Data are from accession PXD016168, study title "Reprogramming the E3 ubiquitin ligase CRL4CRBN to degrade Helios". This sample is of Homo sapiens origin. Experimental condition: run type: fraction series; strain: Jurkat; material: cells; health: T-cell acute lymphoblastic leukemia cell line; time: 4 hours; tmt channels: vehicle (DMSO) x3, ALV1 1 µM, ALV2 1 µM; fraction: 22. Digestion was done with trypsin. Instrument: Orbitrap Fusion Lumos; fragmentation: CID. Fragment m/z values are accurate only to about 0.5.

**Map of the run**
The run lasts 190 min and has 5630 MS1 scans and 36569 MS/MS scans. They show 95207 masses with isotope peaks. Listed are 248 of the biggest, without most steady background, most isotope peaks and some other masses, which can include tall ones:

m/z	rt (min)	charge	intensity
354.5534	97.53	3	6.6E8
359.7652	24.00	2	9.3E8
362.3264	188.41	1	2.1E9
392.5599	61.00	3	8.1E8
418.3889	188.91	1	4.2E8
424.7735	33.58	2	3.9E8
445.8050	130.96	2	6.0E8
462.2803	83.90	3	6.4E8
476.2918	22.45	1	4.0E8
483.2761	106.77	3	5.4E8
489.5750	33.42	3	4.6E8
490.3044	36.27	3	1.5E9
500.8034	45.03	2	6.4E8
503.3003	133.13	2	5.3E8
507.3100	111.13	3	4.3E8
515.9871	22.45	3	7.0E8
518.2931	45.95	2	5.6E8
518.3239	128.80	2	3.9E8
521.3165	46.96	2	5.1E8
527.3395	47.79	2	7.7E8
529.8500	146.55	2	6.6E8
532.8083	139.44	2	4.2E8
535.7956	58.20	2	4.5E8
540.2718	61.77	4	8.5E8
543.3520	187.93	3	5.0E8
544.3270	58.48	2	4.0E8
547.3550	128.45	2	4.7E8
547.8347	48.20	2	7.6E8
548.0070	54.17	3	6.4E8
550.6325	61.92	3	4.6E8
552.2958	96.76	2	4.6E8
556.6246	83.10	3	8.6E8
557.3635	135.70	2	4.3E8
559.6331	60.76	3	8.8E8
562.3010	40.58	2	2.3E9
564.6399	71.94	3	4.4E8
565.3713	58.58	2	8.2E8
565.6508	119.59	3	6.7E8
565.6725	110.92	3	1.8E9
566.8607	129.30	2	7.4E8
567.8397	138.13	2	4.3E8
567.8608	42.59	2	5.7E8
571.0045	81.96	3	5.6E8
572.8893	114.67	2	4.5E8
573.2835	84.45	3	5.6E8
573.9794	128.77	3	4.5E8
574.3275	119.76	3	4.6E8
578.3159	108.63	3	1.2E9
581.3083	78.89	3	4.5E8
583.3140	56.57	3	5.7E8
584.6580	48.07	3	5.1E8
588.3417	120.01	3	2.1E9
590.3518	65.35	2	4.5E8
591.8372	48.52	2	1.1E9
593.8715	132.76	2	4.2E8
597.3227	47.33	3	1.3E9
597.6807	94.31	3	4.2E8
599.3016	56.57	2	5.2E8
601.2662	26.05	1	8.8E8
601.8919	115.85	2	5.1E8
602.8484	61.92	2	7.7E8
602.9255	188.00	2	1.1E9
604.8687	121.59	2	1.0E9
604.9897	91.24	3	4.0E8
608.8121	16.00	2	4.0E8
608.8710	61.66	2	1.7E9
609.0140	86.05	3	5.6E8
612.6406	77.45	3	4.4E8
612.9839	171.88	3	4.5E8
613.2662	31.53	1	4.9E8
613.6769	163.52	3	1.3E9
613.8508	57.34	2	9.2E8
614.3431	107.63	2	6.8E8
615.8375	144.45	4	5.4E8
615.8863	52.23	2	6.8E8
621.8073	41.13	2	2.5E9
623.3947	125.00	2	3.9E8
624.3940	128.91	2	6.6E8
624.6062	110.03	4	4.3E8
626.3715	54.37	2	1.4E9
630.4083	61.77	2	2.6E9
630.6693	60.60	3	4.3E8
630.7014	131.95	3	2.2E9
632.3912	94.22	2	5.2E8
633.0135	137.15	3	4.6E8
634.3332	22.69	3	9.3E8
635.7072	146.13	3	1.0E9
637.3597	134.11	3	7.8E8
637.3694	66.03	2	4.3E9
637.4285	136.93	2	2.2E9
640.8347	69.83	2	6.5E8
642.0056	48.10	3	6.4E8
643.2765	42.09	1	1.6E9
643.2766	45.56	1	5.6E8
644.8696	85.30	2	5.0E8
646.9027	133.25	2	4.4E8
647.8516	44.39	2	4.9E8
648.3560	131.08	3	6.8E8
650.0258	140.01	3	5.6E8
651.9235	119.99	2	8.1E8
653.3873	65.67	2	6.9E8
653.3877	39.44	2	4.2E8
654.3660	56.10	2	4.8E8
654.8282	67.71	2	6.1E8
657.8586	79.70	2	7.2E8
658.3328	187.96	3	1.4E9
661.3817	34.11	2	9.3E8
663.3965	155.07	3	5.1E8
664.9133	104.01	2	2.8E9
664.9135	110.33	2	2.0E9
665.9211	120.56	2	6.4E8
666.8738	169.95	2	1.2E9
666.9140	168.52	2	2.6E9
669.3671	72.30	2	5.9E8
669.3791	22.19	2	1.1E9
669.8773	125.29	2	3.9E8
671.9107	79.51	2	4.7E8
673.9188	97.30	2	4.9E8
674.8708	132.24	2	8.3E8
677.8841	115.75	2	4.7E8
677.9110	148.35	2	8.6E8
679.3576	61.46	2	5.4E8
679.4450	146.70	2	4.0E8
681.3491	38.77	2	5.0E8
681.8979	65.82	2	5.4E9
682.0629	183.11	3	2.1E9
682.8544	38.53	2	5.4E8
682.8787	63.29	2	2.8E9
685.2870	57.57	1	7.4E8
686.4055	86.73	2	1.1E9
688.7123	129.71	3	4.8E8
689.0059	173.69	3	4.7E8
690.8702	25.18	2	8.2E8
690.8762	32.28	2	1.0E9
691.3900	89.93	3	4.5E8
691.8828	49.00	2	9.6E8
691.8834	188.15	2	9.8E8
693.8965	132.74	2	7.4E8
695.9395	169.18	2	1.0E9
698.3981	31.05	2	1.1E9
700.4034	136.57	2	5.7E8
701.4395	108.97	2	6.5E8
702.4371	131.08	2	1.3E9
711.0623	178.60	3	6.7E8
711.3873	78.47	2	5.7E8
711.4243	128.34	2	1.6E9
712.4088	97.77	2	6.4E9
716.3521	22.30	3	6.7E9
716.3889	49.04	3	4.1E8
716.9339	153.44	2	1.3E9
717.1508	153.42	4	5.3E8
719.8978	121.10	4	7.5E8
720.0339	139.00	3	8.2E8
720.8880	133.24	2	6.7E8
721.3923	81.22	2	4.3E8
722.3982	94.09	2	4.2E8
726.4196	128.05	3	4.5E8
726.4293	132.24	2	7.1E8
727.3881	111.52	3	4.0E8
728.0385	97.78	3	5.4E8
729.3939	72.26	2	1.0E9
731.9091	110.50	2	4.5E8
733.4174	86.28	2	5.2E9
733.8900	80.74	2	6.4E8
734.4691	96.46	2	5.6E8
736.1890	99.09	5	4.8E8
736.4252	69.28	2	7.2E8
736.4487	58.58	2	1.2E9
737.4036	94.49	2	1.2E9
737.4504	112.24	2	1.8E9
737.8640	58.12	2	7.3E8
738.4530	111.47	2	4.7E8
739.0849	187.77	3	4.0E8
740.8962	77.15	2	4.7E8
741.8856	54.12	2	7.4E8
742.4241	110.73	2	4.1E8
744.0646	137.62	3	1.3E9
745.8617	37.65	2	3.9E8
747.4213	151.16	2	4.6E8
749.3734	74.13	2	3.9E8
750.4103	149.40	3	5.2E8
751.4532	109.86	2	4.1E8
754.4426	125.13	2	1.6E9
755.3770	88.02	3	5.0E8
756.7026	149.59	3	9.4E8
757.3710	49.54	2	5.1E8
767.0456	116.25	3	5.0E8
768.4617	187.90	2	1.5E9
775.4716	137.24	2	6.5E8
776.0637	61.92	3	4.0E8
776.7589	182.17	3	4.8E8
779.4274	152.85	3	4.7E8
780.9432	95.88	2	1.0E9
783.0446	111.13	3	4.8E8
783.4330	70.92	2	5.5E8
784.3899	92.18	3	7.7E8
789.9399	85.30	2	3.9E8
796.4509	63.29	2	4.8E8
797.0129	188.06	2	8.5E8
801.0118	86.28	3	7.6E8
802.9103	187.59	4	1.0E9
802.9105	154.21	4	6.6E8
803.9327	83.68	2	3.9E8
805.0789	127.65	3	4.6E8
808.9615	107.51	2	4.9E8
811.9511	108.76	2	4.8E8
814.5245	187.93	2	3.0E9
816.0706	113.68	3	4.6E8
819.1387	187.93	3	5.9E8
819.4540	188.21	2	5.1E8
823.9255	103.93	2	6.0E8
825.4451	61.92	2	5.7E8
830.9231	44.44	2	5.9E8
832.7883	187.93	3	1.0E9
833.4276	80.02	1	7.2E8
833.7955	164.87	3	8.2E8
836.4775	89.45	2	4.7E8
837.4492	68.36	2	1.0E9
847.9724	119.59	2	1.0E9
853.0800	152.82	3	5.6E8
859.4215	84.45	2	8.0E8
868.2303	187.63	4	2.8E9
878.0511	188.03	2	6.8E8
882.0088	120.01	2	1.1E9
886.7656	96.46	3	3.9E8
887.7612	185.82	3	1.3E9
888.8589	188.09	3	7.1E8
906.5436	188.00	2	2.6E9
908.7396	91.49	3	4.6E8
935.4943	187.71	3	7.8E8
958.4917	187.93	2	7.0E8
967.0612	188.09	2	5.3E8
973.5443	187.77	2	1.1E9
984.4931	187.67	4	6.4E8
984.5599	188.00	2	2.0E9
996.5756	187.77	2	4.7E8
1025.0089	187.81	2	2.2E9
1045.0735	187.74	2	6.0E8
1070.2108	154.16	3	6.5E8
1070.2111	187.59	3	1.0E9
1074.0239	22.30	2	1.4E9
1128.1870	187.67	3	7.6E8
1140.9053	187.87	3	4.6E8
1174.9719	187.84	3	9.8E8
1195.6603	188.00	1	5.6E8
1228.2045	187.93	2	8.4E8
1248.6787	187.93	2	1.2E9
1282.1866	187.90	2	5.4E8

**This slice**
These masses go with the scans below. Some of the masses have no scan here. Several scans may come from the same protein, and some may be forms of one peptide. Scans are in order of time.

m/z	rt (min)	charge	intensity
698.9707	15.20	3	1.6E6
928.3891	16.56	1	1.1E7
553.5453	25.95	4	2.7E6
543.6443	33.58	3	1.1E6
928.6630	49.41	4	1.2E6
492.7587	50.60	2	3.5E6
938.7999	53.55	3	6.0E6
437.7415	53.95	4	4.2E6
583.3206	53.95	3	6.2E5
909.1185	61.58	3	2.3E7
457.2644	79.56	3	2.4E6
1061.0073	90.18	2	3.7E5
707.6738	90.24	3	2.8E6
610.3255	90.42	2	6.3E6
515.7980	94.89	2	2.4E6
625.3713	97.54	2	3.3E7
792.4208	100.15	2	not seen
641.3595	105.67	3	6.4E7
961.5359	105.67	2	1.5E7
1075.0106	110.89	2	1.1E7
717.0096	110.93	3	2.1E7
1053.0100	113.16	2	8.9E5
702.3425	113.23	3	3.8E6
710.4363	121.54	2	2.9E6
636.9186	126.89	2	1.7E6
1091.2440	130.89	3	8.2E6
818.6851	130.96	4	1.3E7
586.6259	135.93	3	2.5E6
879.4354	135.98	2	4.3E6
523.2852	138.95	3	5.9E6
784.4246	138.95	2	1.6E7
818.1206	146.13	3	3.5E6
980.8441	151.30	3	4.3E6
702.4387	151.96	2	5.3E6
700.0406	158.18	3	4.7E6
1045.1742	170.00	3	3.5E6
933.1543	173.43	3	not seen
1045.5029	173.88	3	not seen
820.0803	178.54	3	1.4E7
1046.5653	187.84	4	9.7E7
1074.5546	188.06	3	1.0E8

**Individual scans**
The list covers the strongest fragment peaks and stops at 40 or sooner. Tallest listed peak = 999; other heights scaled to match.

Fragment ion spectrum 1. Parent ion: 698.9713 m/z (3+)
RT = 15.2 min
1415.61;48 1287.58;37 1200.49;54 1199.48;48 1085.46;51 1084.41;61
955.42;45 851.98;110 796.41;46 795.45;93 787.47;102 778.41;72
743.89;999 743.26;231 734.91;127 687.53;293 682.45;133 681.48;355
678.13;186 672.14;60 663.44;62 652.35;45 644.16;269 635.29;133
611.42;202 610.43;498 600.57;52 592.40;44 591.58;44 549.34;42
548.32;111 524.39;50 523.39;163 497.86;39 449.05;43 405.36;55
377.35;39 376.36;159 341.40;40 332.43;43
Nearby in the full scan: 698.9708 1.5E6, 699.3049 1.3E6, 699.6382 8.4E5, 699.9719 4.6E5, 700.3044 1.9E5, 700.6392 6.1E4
First choice: (+229.16)-C(+57.02)SASC(+57.02)C(+57.02)EDSQASM(+15.99)K(+229.16) [0.99]
Peak identities:
376.36  y1
523.39  y2
610.43  y3
681.48  y4
341.40  y4++
405.36  y5++
449.05  y6++
548.32  b3
635.29  b4
795.45  b5
955.42  b6
1084.41  b7
1199.48  b8
600.57  b8++
644.16  b9++
743.26  b11++
592.40  y3-H2O
663.44  y4-H2O
377.35  y1 iso1
524.39  y2 iso1
549.34  b3 iso1
611.42  y3 iso1
682.45  y4 iso1
796.41  b5 iso1
1085.46  b7 iso1

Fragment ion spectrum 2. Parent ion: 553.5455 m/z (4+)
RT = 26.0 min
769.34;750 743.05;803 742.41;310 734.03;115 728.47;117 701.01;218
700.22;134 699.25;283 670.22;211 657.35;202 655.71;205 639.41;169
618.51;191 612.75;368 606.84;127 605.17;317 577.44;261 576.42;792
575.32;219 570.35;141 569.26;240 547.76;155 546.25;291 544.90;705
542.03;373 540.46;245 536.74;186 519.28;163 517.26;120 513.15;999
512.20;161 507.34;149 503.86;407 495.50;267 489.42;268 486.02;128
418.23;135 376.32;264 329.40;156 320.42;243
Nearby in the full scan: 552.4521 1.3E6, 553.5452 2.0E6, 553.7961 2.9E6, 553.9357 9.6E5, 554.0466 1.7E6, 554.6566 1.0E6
First choice: (+229.16)-EPNSASSTHQMHVSLK(+229.16) [0.99]
Peak identities:
376.32  y1
489.42  y2
576.42  y3
605.17  y8++
655.71  y9++
699.25  y10++
742.41  y11++
657.35  b4
728.47  b5
769.34  b12++
639.41  b4-H2O
577.44  y3 iso1

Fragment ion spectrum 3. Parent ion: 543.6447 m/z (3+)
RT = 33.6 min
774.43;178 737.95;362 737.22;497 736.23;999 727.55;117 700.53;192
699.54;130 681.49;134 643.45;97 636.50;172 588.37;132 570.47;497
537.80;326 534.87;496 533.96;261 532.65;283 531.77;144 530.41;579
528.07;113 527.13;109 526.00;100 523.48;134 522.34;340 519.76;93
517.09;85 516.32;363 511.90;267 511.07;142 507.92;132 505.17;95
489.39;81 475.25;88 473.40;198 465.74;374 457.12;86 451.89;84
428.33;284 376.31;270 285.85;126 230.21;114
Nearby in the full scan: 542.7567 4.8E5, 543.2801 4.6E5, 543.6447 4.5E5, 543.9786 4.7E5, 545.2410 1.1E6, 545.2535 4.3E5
First choice: (+229.16)-NMLGEREPPK(+229.16) [0.99]
Peak identities:
376.31  y1
473.40  y2
570.47  y3
699.54  y4
428.33  y5++
643.45  y9++
475.25  b2
588.37  b3
774.43  b5
465.74  b6++
530.41  b7++
681.49  y4-H2O
537.80  precursor-H2O+++

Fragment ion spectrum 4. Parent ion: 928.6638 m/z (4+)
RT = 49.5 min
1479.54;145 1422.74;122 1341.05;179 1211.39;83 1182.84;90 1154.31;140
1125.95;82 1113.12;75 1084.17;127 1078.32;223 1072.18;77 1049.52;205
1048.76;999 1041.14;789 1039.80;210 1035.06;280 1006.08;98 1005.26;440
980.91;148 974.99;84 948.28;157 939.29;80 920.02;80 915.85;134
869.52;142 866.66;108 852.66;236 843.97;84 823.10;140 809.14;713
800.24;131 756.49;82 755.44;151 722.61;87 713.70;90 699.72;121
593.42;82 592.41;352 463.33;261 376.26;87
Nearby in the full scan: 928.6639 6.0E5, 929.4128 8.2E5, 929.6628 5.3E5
First choice: (+229.16)-GYNHGQGSYSYSNSYNSPGGGGGSDYNYESK(+229.16) [0.99]
Peak identities:
376.26  y1
463.33  y2
592.41  y3
755.44  y4
869.52  y5
809.14  y14++
852.66  y15++
722.61  b11++
823.10  b13++
866.66  b14++
948.28  b15++
1005.26  b16++
1048.76  b17++
1154.31  b20++
1182.84  b21++
1211.39  b22++
1341.05  b25++
1479.54  b27++
1125.95  b19++ or y20-H2O++
593.42  y3 iso1
756.49  y4 iso1

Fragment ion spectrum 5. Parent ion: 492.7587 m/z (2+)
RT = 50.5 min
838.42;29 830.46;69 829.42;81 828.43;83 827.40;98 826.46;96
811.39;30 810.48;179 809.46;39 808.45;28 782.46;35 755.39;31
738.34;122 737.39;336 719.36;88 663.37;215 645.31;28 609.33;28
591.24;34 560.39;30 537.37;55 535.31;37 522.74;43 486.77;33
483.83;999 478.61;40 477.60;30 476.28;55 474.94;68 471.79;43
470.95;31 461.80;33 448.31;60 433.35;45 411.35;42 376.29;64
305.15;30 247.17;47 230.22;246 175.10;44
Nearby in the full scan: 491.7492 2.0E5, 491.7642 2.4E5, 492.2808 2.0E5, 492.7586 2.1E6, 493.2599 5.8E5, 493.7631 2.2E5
First choice: unassigned

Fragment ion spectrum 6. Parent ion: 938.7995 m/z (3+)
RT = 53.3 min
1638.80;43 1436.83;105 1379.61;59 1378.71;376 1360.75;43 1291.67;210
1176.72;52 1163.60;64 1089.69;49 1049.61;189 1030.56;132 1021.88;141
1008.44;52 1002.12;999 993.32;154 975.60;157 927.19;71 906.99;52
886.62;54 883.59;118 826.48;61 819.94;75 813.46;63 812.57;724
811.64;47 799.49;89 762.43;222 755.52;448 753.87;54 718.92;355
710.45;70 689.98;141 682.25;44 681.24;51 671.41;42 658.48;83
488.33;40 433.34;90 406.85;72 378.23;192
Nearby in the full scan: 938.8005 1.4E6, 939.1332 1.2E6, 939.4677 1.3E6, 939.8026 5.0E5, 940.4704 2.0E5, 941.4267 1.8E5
First choice: (+229.16)-QGQQQSYNQSPYSNYGPPQGK(+229.16) [0.99]
Peak identities:
433.34  y2
658.48  y4
755.52  y5
378.23  y5++
812.57  y6
406.85  y6++
975.60  y7
488.33  y7++
1089.69  y8
1176.72  y9
1436.83  y11
718.92  y11++
762.43  y12++
826.48  y13++
883.59  y14++
1008.44  y16++
671.41  b4
799.49  b5
886.62  b6
1049.61  b7
1163.60  b8
1291.67  b9
1378.71  b10
689.98  b10++
1638.80  b12
819.94  b12++
1002.12  b15++
1030.56  b16++
1360.75  b10-H2O
993.32  b15-H2O++
1021.88  b16-H2O++ or b16-NH3++
813.46  y6 iso1
1379.61  b10 iso1

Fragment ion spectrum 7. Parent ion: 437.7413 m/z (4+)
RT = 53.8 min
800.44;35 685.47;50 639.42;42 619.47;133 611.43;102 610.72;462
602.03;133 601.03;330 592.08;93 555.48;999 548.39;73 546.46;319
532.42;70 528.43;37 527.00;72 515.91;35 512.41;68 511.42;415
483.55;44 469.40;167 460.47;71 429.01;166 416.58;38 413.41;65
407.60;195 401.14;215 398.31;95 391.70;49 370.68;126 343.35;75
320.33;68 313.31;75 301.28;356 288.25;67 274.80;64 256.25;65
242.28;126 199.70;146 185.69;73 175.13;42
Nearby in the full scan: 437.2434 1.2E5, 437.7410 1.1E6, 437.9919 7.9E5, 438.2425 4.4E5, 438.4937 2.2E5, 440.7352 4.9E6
First choice: (+229.16)-APLQGDHN(+0.98)HLFIR [0.98]
Peak identities:
175.13  y1
288.25  y2
548.39  y4
274.80  y4++
685.47  y5
343.35  y5++
800.44  y6
469.40  y7++
527.00  y8++
555.48  y9++
370.68  y9+++
619.47  y10++
301.28  b1
398.31  b2
199.70  b2++
511.42  b3
639.42  b4
532.42  b8++
601.03  b9++
546.46  y9-H2O++
592.08  b9-H2O++
611.43  a4
401.14  y6++ or b9+++
407.60  y10-H2O+++ or y10-NH3+++
512.41  b3 iso1

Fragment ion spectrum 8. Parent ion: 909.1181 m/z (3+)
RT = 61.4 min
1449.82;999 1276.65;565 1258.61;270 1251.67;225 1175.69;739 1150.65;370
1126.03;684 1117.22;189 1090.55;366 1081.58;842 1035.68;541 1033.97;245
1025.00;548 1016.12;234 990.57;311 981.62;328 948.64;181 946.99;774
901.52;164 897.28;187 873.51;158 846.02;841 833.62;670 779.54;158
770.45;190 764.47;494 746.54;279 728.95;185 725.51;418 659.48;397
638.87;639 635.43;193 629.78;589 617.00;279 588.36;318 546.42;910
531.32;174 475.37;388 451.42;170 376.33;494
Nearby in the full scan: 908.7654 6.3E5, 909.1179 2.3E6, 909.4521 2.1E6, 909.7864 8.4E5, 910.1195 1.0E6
First choice: (+229.16)-EYIEHC(+57.02)NTPTTDSDSSIAVK(+229.16) [0.99]
Peak identities:
376.33  y1
475.37  y2
546.42  y3
659.48  y4
746.54  y5
833.62  y6
948.64  y7
1035.68  y8
1150.65  y9
1251.67  y10
1449.82  y12
725.51  y12++
981.62  y16++
635.43  b3
764.47  b4
901.52  b5
451.42  b5++
531.32  b6++
588.36  b7++
1276.65  b8
638.87  b8++
846.02  b12++
946.99  b14++
990.57  b15++
1033.97  b16++
1090.55  b17++
1126.03  b18++
1258.61  b8-H2O
728.95  b10-H2O++
779.54  b11-H2O++
1025.00  b16-H2O++
1081.58  b17-H2O++
1117.22  b18-H2O++
873.51  a5
1175.69  b19++ or b7

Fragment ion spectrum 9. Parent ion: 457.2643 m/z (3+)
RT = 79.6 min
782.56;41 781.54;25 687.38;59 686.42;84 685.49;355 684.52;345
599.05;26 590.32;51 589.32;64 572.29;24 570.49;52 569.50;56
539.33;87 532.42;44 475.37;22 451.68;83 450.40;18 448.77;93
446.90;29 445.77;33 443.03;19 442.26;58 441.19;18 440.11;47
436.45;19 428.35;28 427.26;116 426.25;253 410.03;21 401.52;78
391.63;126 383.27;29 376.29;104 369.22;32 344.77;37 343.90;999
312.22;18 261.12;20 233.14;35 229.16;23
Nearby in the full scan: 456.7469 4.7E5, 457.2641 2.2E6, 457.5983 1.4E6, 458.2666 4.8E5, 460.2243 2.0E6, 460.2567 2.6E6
First choice: (+229.16)-LLLDPYGGHR [0.99]
Peak identities:
312.22  y2
369.22  y3
426.25  y4
589.32  y5
343.90  y6++
569.50  b3
684.52  b4
781.54  b5
391.63  b5++
572.29  y5-NH3
448.77  y8-H2O++
451.68  precursor-H2O+++

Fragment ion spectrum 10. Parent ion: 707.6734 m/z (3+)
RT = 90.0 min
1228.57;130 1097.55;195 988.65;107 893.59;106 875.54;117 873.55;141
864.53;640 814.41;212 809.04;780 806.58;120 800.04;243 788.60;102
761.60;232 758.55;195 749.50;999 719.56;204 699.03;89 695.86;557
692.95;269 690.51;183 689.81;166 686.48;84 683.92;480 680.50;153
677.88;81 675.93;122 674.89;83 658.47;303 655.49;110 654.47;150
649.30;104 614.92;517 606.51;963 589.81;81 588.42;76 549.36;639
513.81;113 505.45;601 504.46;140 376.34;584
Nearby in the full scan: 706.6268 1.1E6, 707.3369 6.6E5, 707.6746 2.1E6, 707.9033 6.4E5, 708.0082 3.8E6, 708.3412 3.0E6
First choice: (+229.16)-M(+15.99)YC(+57.02)NPDAMSSLTEK(+229.16) [0.99]
Peak identities:
376.34  y1
505.45  y2
606.51  y3
719.56  y4
806.58  y5
893.59  y6
654.47  y10++
814.41  b4
513.81  b6++
1097.55  b7
549.36  b7++
1228.57  b8
614.92  b8++
658.47  b9++
758.55  b11++
809.04  b12++
588.42  y3-H2O
788.60  y5-H2O
875.54  y6-H2O
649.30  b9-H2O++
692.95  b10-H2O++
749.50  b11-H2O++
800.04  b12-H2O++

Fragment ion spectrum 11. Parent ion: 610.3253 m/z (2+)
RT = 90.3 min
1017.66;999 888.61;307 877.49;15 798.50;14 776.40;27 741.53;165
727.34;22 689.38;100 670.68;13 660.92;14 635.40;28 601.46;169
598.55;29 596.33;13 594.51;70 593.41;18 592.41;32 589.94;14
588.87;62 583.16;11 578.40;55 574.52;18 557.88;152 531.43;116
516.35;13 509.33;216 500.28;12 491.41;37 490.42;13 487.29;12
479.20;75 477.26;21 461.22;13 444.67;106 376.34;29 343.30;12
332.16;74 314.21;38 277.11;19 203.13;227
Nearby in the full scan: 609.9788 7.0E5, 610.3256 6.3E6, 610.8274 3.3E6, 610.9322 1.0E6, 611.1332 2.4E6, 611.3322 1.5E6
First choice: (+229.16)-ITSPLM(+15.99)EPS [0.99]
Peak identities:
203.13  y2
332.16  y3
479.20  y4
592.41  y5
689.38  y6
776.40  y7
343.30  b1
531.43  b3
741.53  b5
888.61  b6
1017.66  b7
314.21  y3-H2O
601.46  precursor-H2O++

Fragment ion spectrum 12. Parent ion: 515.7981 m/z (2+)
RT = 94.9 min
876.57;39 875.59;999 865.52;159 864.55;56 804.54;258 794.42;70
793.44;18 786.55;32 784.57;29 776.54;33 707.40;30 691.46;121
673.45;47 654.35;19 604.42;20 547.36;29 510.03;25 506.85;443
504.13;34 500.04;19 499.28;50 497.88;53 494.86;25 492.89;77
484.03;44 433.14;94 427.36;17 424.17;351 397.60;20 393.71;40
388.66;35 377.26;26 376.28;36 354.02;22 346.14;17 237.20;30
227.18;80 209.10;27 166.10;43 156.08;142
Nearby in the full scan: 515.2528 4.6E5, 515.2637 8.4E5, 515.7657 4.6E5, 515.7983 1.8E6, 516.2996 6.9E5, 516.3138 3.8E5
First choice: (+229.16)-FGLGSLAH [0.99]
Peak identities:
156.08  y1
227.18  y2
377.26  b1
547.36  b3
604.42  b4
691.46  b5
804.54  b6
875.59  b7
209.10  y2-H2O
673.45  b5-H2O
786.55  b6-H2O
776.54  a6
506.85  precursor-H2O++
876.57  b7 iso1

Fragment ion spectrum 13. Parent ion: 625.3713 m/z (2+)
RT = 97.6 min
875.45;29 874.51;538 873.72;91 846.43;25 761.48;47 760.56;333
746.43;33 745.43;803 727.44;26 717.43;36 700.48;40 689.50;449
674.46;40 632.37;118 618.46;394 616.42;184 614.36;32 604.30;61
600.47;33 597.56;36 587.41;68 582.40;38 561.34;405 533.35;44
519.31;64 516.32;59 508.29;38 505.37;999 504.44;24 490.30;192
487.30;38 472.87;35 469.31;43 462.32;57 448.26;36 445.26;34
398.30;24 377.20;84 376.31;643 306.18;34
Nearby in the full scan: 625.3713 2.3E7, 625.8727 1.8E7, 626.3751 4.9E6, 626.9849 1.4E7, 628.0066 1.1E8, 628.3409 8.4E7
First choice: AYAALAALEK(+229.16) [0.99]
Peak identities:
376.31  y1
505.37  y2
618.46  y3
689.50  y4
760.56  y5
873.72  y6
472.87  y7++
306.18  b3
377.20  b4
490.30  b5
561.34  b6
632.37  b7
745.43  b8
874.51  b9
487.30  y2-H2O
600.47  y3-H2O
614.36  b7-H2O
727.44  b8-H2O
462.32  a5
533.35  a6
717.43  a8
616.42  precursor-H2O++
746.43  b8 iso1
761.48  y5 iso1
875.45  b9 iso1

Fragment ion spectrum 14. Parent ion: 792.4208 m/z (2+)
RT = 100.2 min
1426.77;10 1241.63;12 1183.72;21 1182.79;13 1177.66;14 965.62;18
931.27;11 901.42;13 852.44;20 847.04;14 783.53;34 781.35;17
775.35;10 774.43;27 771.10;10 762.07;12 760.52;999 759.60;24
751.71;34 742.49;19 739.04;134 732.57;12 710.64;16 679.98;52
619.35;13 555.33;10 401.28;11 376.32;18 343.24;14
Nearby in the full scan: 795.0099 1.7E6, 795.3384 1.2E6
First choice: (+229.16)-LM(+15.99)ELAC(+57.02)NMK(+229.16) [0.90]
Peak identities:
376.32  y1
852.44  y5
343.24  b1
619.35  b3
783.53  precursor-H2O++

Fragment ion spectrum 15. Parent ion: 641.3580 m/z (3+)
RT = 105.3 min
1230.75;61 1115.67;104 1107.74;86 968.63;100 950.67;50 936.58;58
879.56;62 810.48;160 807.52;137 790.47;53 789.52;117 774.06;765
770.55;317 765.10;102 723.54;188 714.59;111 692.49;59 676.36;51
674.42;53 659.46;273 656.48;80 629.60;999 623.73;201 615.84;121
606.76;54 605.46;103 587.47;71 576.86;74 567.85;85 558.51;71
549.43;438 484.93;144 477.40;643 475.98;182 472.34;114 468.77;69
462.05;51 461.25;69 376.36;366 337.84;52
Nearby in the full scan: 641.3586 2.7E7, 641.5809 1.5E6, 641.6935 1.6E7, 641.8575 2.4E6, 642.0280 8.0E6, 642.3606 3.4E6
First choice: (+229.16)-ALIENPTFDSQTK(+229.16) [0.99]
Peak identities:
376.36  y1
477.40  y2
605.46  y3
692.49  y4
807.52  y5
576.86  y8++
656.48  b4
770.55  b5
968.63  b7
484.93  b7++
1115.67  b8
558.51  b8++
1230.75  b9
615.84  b9++
659.46  b10++
723.54  b11++
774.06  b12++
587.47  y3-H2O
674.42  y4-H2O
789.52  y5-H2O
936.58  y6-H2O
468.77  y6-H2O++
567.85  y8-H2O++
950.67  b7-H2O
475.98  b7-H2O++
549.43  b8-H2O++
714.59  b11-H2O++
765.10  b12-H2O++

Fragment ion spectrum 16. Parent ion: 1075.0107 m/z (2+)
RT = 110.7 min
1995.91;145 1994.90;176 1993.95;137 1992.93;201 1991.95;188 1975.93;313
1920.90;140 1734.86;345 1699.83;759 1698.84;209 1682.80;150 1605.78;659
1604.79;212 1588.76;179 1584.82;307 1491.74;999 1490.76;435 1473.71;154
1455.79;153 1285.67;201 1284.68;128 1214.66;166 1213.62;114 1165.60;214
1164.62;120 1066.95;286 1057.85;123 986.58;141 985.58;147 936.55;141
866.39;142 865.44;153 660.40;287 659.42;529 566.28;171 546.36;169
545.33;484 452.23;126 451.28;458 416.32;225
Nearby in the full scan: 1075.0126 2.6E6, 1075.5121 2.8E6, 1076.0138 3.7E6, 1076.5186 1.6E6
First choice: (+229.16)-WENPTQNNAGLEDFER [0.99]
Peak identities:
451.28  y3
566.28  y4
865.44  y7
936.55  y8
1164.62  y10
1490.76  y13
1604.79  y14
416.32  b1
545.33  b2
659.42  b3
985.58  b6
1213.62  b8
1284.68  b9
1698.84  b13
1473.71  y13-NH3
452.23  y3 iso1
546.36  b2 iso1
660.40  b3 iso1

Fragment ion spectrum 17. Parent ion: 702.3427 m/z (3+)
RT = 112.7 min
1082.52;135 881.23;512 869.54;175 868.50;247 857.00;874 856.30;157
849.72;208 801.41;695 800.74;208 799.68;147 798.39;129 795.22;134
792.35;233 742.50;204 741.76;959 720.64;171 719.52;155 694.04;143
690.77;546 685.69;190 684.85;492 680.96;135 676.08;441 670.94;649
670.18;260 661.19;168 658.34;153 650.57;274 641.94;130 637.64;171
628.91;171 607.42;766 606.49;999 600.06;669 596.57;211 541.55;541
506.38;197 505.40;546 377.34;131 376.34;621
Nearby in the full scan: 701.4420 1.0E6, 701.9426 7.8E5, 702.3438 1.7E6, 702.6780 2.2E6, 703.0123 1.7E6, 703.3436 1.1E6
Compared with scan 10, this peptide measures about 15.99 Da lighter. Shared peaks include scan 10's y1, y2, y3 and y4. Shifted by that mass, divided by the ion's charge: scan 10's b4 to 798.39, b7++ to 541.55, b9++ to 650.57.
First choice: (+229.16)-MYC(+57.02)NPDAMSSLTEK(+229.16) [0.90]
Peak identities:
376.34  y1
505.40  y2
606.49  y3
719.52  y4
798.39  b4
541.55  b7++
650.57  b9++
694.04  b10++
684.85  b10-H2O++
377.34  y1 iso1
506.38  y2 iso1

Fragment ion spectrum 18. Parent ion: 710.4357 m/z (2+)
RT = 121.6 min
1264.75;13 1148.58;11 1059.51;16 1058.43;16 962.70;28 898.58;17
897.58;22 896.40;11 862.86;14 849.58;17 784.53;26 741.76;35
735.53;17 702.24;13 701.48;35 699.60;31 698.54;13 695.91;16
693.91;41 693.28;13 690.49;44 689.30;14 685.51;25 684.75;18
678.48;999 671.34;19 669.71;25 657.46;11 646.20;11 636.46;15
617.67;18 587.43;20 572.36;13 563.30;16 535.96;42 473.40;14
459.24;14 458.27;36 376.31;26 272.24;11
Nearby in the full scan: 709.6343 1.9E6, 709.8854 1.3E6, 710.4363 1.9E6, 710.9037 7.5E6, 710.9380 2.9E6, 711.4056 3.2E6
First choice: (+229.16)-IDNIVLM(+15.99)K(+229.16) [0.90]
Peak identities:
376.31  y1
636.46  y3
962.70  y6
458.27  b2
685.51  b4
784.53  b5
897.58  b6
701.48  precursor-H2O++
459.24  b2 iso1

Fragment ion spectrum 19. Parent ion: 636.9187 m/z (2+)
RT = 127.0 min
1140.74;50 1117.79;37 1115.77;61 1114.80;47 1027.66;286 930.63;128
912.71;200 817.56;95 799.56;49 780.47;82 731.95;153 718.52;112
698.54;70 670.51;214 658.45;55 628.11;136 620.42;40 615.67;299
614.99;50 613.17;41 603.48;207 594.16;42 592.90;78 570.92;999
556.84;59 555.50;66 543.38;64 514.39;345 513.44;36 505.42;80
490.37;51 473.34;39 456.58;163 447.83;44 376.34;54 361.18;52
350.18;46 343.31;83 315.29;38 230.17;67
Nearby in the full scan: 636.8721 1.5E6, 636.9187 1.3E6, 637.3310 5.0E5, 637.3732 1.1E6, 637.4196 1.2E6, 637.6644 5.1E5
First choice: (+229.16)-LLVDINK(+229.16) [0.99]
Peak identities:
376.34  y1
490.37  y2
603.48  y3
718.52  y4
817.56  y5
930.63  y6
343.31  b1
456.58  b2
555.50  b3
670.51  b4
473.34  y2-NH3
799.56  y5-H2O
912.71  y6-H2O
315.29  a1
628.11  precursor-H2O++

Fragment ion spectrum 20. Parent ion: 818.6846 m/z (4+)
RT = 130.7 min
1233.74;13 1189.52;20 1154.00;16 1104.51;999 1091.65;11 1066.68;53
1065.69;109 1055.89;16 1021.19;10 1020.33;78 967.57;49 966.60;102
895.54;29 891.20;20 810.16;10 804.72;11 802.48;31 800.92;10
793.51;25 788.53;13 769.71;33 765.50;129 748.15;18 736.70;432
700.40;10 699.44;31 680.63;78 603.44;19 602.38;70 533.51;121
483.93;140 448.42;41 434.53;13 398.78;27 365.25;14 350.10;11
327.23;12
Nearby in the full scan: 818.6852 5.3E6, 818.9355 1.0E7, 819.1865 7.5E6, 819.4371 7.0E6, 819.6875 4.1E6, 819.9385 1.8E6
First choice: (+229.16)-WGEPPVAVPAPQQADGNPDVPPPRPLQGR [0.90]
Peak identities:
1020.33  y19++
680.63  y19+++
1104.51  y21++
736.70  y21+++
769.71  y22+++
1189.52  y23++
891.20  y26+++
602.38  b3
699.44  b4
398.78  b5++
895.54  b6
448.42  b6++
966.60  b7
483.93  b7++
1065.69  b8
1233.74  b10
533.51  b8++ or y15-NH3+++
603.44  b3 iso1
700.40  b4 iso1
967.57  b7 iso1
1066.68  b8 iso1

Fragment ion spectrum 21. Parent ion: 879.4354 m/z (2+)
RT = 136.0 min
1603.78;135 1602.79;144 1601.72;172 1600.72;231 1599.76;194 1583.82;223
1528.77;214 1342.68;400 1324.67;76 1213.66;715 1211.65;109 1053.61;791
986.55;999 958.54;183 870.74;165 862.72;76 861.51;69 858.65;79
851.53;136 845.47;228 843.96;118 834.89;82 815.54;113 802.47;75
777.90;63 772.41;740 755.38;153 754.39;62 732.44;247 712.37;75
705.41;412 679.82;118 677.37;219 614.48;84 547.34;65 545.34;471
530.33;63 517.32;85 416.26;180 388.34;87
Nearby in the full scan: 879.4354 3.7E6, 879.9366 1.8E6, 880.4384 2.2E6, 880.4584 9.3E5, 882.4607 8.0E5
First choice: (+229.16)-WEC(+57.02)PALPQGWER [0.99]
Peak identities:
547.34  y4
772.41  y6
1053.61  y9
1213.66  y10
1342.68  y11
416.26  b1
545.34  b2
705.41  b3
802.47  b4
986.55  b6
1211.65  b8
1583.82  b11
530.33  y4-NH3
754.39  y6-H2O
755.38  y6-NH3
1324.67  y11-H2O
388.34  a1
517.32  a2
677.37  a3
845.47  a5
958.54  a6
870.74  precursor-H2O++

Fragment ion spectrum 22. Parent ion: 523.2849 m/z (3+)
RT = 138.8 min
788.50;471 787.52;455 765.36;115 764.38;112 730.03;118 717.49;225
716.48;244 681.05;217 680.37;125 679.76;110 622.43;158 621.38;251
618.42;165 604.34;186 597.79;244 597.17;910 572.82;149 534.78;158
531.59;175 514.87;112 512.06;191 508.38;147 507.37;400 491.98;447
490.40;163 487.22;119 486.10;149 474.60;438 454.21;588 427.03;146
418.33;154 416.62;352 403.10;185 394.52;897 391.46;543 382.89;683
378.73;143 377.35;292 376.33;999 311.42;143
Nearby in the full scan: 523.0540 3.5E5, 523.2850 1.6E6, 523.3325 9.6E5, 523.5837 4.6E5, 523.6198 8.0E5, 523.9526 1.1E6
First choice: (+229.16)-LMELAC(+57.02)NMK(+229.16) [0.99]
Peak identities:
376.33  y1
507.37  y2
621.38  y3
311.42  y3++
391.46  y4++
427.03  y5++
716.48  b4
787.52  b5
394.52  b5++
474.60  b6++
531.59  b7++
597.17  b8++
764.38  y4-NH3
604.34  y3-NH3 or y8-H2O++
377.35  y1 iso1
508.38  y2 iso1

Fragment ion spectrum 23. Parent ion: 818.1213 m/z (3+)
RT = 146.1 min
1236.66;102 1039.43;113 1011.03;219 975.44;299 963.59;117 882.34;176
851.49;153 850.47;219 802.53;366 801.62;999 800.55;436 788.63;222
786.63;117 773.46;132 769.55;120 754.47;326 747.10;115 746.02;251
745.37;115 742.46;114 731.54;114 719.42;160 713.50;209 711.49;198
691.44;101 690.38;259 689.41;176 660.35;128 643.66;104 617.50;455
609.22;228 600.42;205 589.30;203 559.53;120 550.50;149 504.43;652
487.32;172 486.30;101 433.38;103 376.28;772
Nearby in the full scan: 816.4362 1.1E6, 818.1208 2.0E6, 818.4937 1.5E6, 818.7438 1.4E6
First choice: (+229.16)-TAPVLPHTAVC(+57.02)LLC(+57.02)GEAGK(+229.16) [0.99]
Peak identities:
376.28  y1
433.38  y2
504.43  y3
690.38  y5
850.47  y6
963.59  y7
1236.66  y9
754.47  y12++
711.49  b5
559.53  b9++
609.22  b10++
882.34  b14++
975.44  b16++
1039.43  b18++
486.30  y3-H2O
487.32  y3-NH3
550.50  b9-H2O++
745.37  b12++ or y12-H2O++
691.44  y5 iso1
851.49  y6 iso1

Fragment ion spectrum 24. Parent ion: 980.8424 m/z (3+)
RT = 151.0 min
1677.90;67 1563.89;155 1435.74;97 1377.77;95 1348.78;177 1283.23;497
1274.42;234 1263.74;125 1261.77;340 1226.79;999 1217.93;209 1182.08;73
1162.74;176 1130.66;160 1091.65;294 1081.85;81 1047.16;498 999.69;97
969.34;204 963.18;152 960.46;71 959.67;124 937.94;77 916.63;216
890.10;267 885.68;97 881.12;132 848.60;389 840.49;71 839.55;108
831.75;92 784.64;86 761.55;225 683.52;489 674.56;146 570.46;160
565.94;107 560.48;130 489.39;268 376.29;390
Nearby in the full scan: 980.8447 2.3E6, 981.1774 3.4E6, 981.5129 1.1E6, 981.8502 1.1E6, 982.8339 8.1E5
First choice: (+229.16)-NILITTNMMSSQNTANESSNALK(+229.16) [0.99]
Peak identities:
376.29  y1
489.39  y2
560.48  y3
674.56  y4
761.55  y5
848.60  y6
1091.65  y8
1162.74  y9
1263.74  y10
1377.77  y11
570.46  b3
683.52  b4
784.64  b5
885.68  b6
999.69  b7
1130.66  b8
565.94  b8++
1261.77  b9
1348.78  b10
1435.74  b11
1563.89  b12
1677.90  b13
839.55  b13++
890.10  b14++
1047.16  b17++
1226.79  b21++
1283.23  b22++
959.67  y7-H2O
881.12  b14-H2O++
916.63  b15-H2O++
1081.85  b18-H2O++
1182.08  b20-H2O++
1217.93  b21-H2O++
1274.42  b22-H2O++

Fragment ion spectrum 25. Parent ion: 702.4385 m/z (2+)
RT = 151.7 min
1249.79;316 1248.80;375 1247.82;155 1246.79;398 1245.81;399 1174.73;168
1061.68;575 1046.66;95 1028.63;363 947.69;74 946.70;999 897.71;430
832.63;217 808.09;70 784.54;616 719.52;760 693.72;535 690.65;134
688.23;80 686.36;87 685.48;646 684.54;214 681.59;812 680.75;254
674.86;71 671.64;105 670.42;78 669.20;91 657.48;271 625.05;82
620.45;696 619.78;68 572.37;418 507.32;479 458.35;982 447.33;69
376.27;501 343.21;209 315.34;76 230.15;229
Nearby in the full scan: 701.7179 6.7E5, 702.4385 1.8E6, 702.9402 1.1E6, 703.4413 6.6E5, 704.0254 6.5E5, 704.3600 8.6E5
Compared with scan 18, this peptide measures about 15.99 Da lighter. Shared peaks include scan 18's b2, b4, b5, b6 and y1. Shifted by that mass: scan 18's y3 to 620.45, y6 to 946.70.
First choice: (+229.16)-IDNIVLMK(+229.16) [0.99]
Peak identities:
376.27  y1
507.32  y2
620.45  y3
719.52  y4
832.63  y5
946.70  y6
1061.68  y7
343.21  b1
458.35  b2
572.37  b3
685.48  b4
784.54  b5
897.71  b6
1028.63  b7
315.34  a1
657.48  a4
693.72  precursor-H2O++
686.36  b4 iso1
947.69  y6 iso1

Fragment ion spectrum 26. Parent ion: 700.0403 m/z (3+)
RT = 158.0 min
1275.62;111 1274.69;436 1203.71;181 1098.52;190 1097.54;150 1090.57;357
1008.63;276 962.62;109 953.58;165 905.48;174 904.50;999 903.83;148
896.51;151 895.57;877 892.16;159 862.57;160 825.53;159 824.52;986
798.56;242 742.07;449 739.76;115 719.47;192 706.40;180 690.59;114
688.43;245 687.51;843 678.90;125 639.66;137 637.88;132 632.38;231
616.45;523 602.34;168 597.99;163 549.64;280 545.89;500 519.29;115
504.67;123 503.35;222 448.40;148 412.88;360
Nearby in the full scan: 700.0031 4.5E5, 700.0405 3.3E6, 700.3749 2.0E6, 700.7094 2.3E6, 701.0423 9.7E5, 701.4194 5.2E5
First choice: (+229.16)-C(+57.02)ELSGQWLAHAIQTVR [0.99]
Peak identities:
503.35  y4
616.45  y5
687.51  y6
824.52  y7
412.88  y7++
895.57  y8
448.40  y8++
1008.63  y9
504.67  y9++
597.99  y10++
690.59  y12++
519.29  b2
632.38  b3
719.47  b4
904.50  b6
1090.57  b7
545.89  b7++
1203.71  b8
602.34  b8++
1274.69  b9
637.88  b9++
706.40  b10++
742.07  b11++
798.56  b12++
862.57  b13++
962.62  b15++
953.58  b15-H2O++
688.43  y6 iso1
825.53  y7 iso1
896.51  y8 iso1
905.48  b6 iso1
1275.62  b9 iso1

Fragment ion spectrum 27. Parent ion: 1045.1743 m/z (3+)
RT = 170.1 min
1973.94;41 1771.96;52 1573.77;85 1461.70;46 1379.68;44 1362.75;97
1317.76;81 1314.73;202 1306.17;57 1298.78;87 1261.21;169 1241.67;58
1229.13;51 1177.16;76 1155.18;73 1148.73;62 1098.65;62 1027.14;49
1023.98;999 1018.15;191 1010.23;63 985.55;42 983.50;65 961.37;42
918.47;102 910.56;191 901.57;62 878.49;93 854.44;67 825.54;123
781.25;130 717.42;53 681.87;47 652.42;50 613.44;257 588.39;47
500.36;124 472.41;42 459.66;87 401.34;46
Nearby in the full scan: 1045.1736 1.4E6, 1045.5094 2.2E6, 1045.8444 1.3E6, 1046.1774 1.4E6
First choice: (+229.16)-NGVLPDC(+57.02)LTDGSDVVSDLEHEEM(+15.99)K(+229.16) [0.99]
Peak identities:
652.42  y3
918.47  y5
459.66  y5++
1362.75  y9
681.87  y9++
1461.70  y10
588.39  y13+++
910.56  y14++
1155.18  y18++
1261.21  y20++
1317.76  y21++
401.34  b2
500.36  b3
613.44  b4
825.54  b6
985.55  b7
1098.65  b8
1314.73  b10
1573.77  b13
1771.96  b15
1973.94  b17
1177.16  b20++
1241.67  b21++
1306.17  b22++
1379.68  b23++
472.41  a3
781.25  y11++ or y4

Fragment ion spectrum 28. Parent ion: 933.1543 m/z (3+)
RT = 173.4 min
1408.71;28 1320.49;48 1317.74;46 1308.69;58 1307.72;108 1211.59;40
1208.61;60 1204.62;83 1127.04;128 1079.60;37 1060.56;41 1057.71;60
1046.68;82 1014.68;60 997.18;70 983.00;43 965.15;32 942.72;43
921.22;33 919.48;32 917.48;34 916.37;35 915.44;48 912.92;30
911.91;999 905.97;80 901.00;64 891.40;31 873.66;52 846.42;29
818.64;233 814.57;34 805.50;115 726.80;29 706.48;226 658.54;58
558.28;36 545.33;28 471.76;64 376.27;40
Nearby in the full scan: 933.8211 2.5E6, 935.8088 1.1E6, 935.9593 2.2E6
First choice: (+229.16)-LQTSLTC(+57.02)NSM(+15.99)VLFDHVGC(+57.02)LK(+229.16) [0.90]
Peak identities:
376.27  y1
706.48  y4
805.50  y5
942.72  y6
1057.71  y7
1204.62  y8
1317.74  y9
873.66  b6
997.18  b15++
1046.68  b16++
1211.59  b19++
919.48  b14-H2O++

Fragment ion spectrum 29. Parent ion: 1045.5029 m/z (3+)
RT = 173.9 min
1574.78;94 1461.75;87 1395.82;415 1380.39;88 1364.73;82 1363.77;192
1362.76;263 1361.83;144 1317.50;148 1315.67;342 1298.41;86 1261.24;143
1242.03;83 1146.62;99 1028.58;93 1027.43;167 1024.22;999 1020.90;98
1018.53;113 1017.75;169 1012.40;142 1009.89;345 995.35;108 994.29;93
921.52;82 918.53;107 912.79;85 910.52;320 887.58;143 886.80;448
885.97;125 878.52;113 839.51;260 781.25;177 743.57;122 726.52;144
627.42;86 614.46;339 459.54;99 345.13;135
Compared with scan 27, the neutral mass is about 0.99 Da heavier. Shared peaks include scan 27's b21++, y5, y9, y10, y14++, y20++ and y21++.
First choice: (+229.16)-N(+0.98)GVLPDC(+57.02)LTDGSDVVSDLEHEEM(+15.99)K(+229.16) [0.95]
Peak identities:
918.53  y5
1362.76  y9
1461.75  y10
910.52  y14++
1261.24  y20++
1317.50  y21++
1395.82  y23++
345.13  b1
614.46  b4
1315.67  b10
1574.78  b13
886.80  b15++
1242.03  b21++
1380.39  b23++
921.52  b16-H2O++
781.25  y4 or y11++
1009.89  y16-H2O++ or y16-NH3++
1363.77  y9 iso1

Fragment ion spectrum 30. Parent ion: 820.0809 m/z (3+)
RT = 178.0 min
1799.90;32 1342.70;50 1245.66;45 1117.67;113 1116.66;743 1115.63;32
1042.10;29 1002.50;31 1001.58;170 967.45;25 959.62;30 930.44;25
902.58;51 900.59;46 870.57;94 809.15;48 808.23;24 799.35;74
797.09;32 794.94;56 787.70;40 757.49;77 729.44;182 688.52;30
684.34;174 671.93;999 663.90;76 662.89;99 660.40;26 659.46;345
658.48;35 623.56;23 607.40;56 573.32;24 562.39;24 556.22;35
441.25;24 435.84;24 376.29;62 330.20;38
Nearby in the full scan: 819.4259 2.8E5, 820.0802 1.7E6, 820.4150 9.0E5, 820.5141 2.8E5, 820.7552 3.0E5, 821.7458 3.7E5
First choice: (+229.16)-ELADVLMDPPMDDQPGEK(+229.16) [0.99]
Peak identities:
376.29  y1
562.39  y3
659.46  y4
787.70  y5
902.58  y6
1245.66  y9
623.56  y9++
1342.70  y10
671.93  y10++
729.44  y11++
794.94  y12++
658.48  b4
757.49  b5
870.57  b6
435.84  b6++
1001.58  b7
1116.66  b8
607.40  b9++
1799.90  b14
900.59  b14++
662.89  y10-H2O++
660.40  y4 iso1
1002.50  b7 iso1
1117.67  b8 iso1

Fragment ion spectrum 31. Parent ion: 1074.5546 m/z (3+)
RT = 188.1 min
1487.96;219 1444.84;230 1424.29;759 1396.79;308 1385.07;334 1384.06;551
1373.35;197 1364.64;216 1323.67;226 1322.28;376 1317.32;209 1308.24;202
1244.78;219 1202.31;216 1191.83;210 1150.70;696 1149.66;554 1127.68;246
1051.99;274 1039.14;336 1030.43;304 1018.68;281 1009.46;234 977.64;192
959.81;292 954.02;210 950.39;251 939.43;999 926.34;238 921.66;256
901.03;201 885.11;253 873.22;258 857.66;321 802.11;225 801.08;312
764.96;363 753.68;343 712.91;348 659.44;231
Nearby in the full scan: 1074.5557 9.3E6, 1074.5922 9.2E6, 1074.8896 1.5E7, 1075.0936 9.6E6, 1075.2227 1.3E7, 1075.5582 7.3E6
First choice: (+229.16)-SDSVTDSGPTFNYLLDMPLWYLTK(+229.16) [0.60]; alternatively anything else [0.40]
Peak identities:
753.68  y4
939.43  y5
1149.66  y7
950.39  y13++
1323.67  b11
801.08  b13++
857.66  b14++
1373.35  b22++
921.66  y5-H2O or b7

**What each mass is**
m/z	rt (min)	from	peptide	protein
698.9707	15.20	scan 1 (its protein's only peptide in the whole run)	(+229.16)-C(+57.02)SASC(+57.02)C(+57.02)EDSQASM(+15.99)K(+229.16)	FAM136A (rests on one peptide)
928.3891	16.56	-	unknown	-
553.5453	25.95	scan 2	(+229.16)-EPNSASSTHQMHVSLK(+229.16)	KNL1
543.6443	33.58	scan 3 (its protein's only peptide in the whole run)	(+229.16)-NMLGEREPPK(+229.16)	ZCRB1 (rests on one peptide)
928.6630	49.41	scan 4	(+229.16)-GYNHGQGSYSYSNSYNSPGGGGGSDYNYESK(+229.16)	ILF3
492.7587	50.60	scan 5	unknown	-
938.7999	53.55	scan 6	(+229.16)-QGQQQSYNQSPYSNYGPPQGK(+229.16)	ILF3
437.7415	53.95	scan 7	(+229.16)-APLQGDHN(+0.98)HLFIR	LEO1
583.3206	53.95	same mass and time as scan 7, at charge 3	(+229.16)-APLQGDHN(+0.98)HLFIR	LEO1
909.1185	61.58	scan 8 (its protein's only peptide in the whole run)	(+229.16)-EYIEHC(+57.02)NTPTTDSDSSIAVK(+229.16)	DNAAF2 (rests on one peptide)
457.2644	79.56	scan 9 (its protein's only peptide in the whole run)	(+229.16)-LLLDPYGGHR	MED13L (rests on one peptide)
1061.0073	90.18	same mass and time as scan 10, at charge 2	(+229.16)-M(+15.99)YC(+57.02)NPDAMSSLTEK(+229.16)	KNL1
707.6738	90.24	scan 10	(+229.16)-M(+15.99)YC(+57.02)NPDAMSSLTEK(+229.16)	KNL1
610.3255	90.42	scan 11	(+229.16)-ITSPLM(+15.99)EPS	PSMA5
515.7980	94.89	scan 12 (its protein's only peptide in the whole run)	(+229.16)-FGLGSLAH	DTX2 (rests on one peptide)
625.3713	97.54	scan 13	AYAALAALEK(+229.16)	ILF3
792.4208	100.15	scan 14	(+229.16)-LM(+15.99)ELAC(+57.02)NMK(+229.16)	RABGAP1
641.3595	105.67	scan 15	(+229.16)-ALIENPTFDSQTK(+229.16)	TOP2A
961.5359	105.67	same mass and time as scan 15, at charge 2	(+229.16)-ALIENPTFDSQTK(+229.16)	TOP2A
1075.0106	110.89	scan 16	(+229.16)-WENPTQNNAGLEDFER	PRKACB
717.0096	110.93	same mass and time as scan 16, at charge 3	(+229.16)-WENPTQNNAGLEDFER	PRKACB
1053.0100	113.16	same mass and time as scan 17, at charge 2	(+229.16)-MYC(+57.02)NPDAMSSLTEK(+229.16)	KNL1
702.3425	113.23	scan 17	(+229.16)-MYC(+57.02)NPDAMSSLTEK(+229.16)	KNL1
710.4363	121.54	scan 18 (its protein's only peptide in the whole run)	(+229.16)-IDNIVLM(+15.99)K(+229.16)	RBM23 (rests on one peptide)
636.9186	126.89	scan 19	(+229.16)-LLVDINK(+229.16)	KNL1
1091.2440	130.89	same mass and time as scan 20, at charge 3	(+229.16)-WGEPPVAVPAPQQADGNPDVPPPRPLQGR	CHD3
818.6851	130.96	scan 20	(+229.16)-WGEPPVAVPAPQQADGNPDVPPPRPLQGR	CHD3
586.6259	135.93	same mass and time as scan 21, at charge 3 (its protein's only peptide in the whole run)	(+229.16)-WEC(+57.02)PALPQGWER	MBD3 (rests on one peptide)
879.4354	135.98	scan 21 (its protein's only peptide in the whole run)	(+229.16)-WEC(+57.02)PALPQGWER	MBD3 (rests on one peptide)
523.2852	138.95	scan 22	(+229.16)-LMELAC(+57.02)NMK(+229.16)	RABGAP1
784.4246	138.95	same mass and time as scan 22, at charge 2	(+229.16)-LMELAC(+57.02)NMK(+229.16)	RABGAP1
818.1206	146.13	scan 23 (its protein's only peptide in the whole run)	(+229.16)-TAPVLPHTAVC(+57.02)LLC(+57.02)GEAGK(+229.16)	FBXL19 (rests on one peptide)
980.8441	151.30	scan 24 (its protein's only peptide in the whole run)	(+229.16)-NILITTNMMSSQNTANESSNALK(+229.16)	TAF9 (rests on one peptide)
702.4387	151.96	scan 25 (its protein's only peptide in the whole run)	(+229.16)-IDNIVLMK(+229.16)	RBM23 (rests on one peptide)
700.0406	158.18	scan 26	(+229.16)-C(+57.02)ELSGQWLAHAIQTVR	EXOC2
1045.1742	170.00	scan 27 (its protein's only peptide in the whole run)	(+229.16)-NGVLPDC(+57.02)LTDGSDVVSDLEHEEM(+15.99)K(+229.16)	CFAP36 (rests on one peptide)
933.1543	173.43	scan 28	(+229.16)-LQTSLTC(+57.02)NSM(+15.99)VLFDHVGC(+57.02)LK(+229.16)	TOP2A
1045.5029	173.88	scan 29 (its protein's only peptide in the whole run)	(+229.16)-N(+0.98)GVLPDC(+57.02)LTDGSDVVSDLEHEEM(+15.99)K(+229.16)	CFAP36 (rests on one peptide)
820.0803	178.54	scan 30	(+229.16)-ELADVLMDPPMDDQPGEK(+229.16)	RABGAP1
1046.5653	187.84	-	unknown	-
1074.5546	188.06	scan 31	(+229.16)-SDSVTDSGPTFNYLLDMPLWYLTK(+229.16) (uncertain)	TOP2A, if the peptide is right

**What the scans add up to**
- Scans 2, 10, 17 and 19: 3 peptides of Outer kinetochore KNL1 complex subunit KNL1 (KNL1, Q8NG31). These scans cover residues 273-288, 488-501 and 1970-1976 of its 2342 residues.
- Scans 4, 6 and 13: 3 peptides of Interleukin enhancer-binding factor 3 (ILF3, Q12906). These scans cover residues 578-587, 753-773 and 776-806 of its 894 residues.
- Scans 14, 22 and 30: 2 peptides of Rab GTPase-activating protein 1 (RABGAP1, Q9Y3P9). These scans cover residues 63-80 and 800-808 of its 1069 residues.
- Scans 15 and 28: 2 peptides of DNA topoisomerase 2-alpha (TOP2A, P11388). These scans cover residues 366-378 and 991-1010 of its 1531 residues. Scan 31 may belong here too.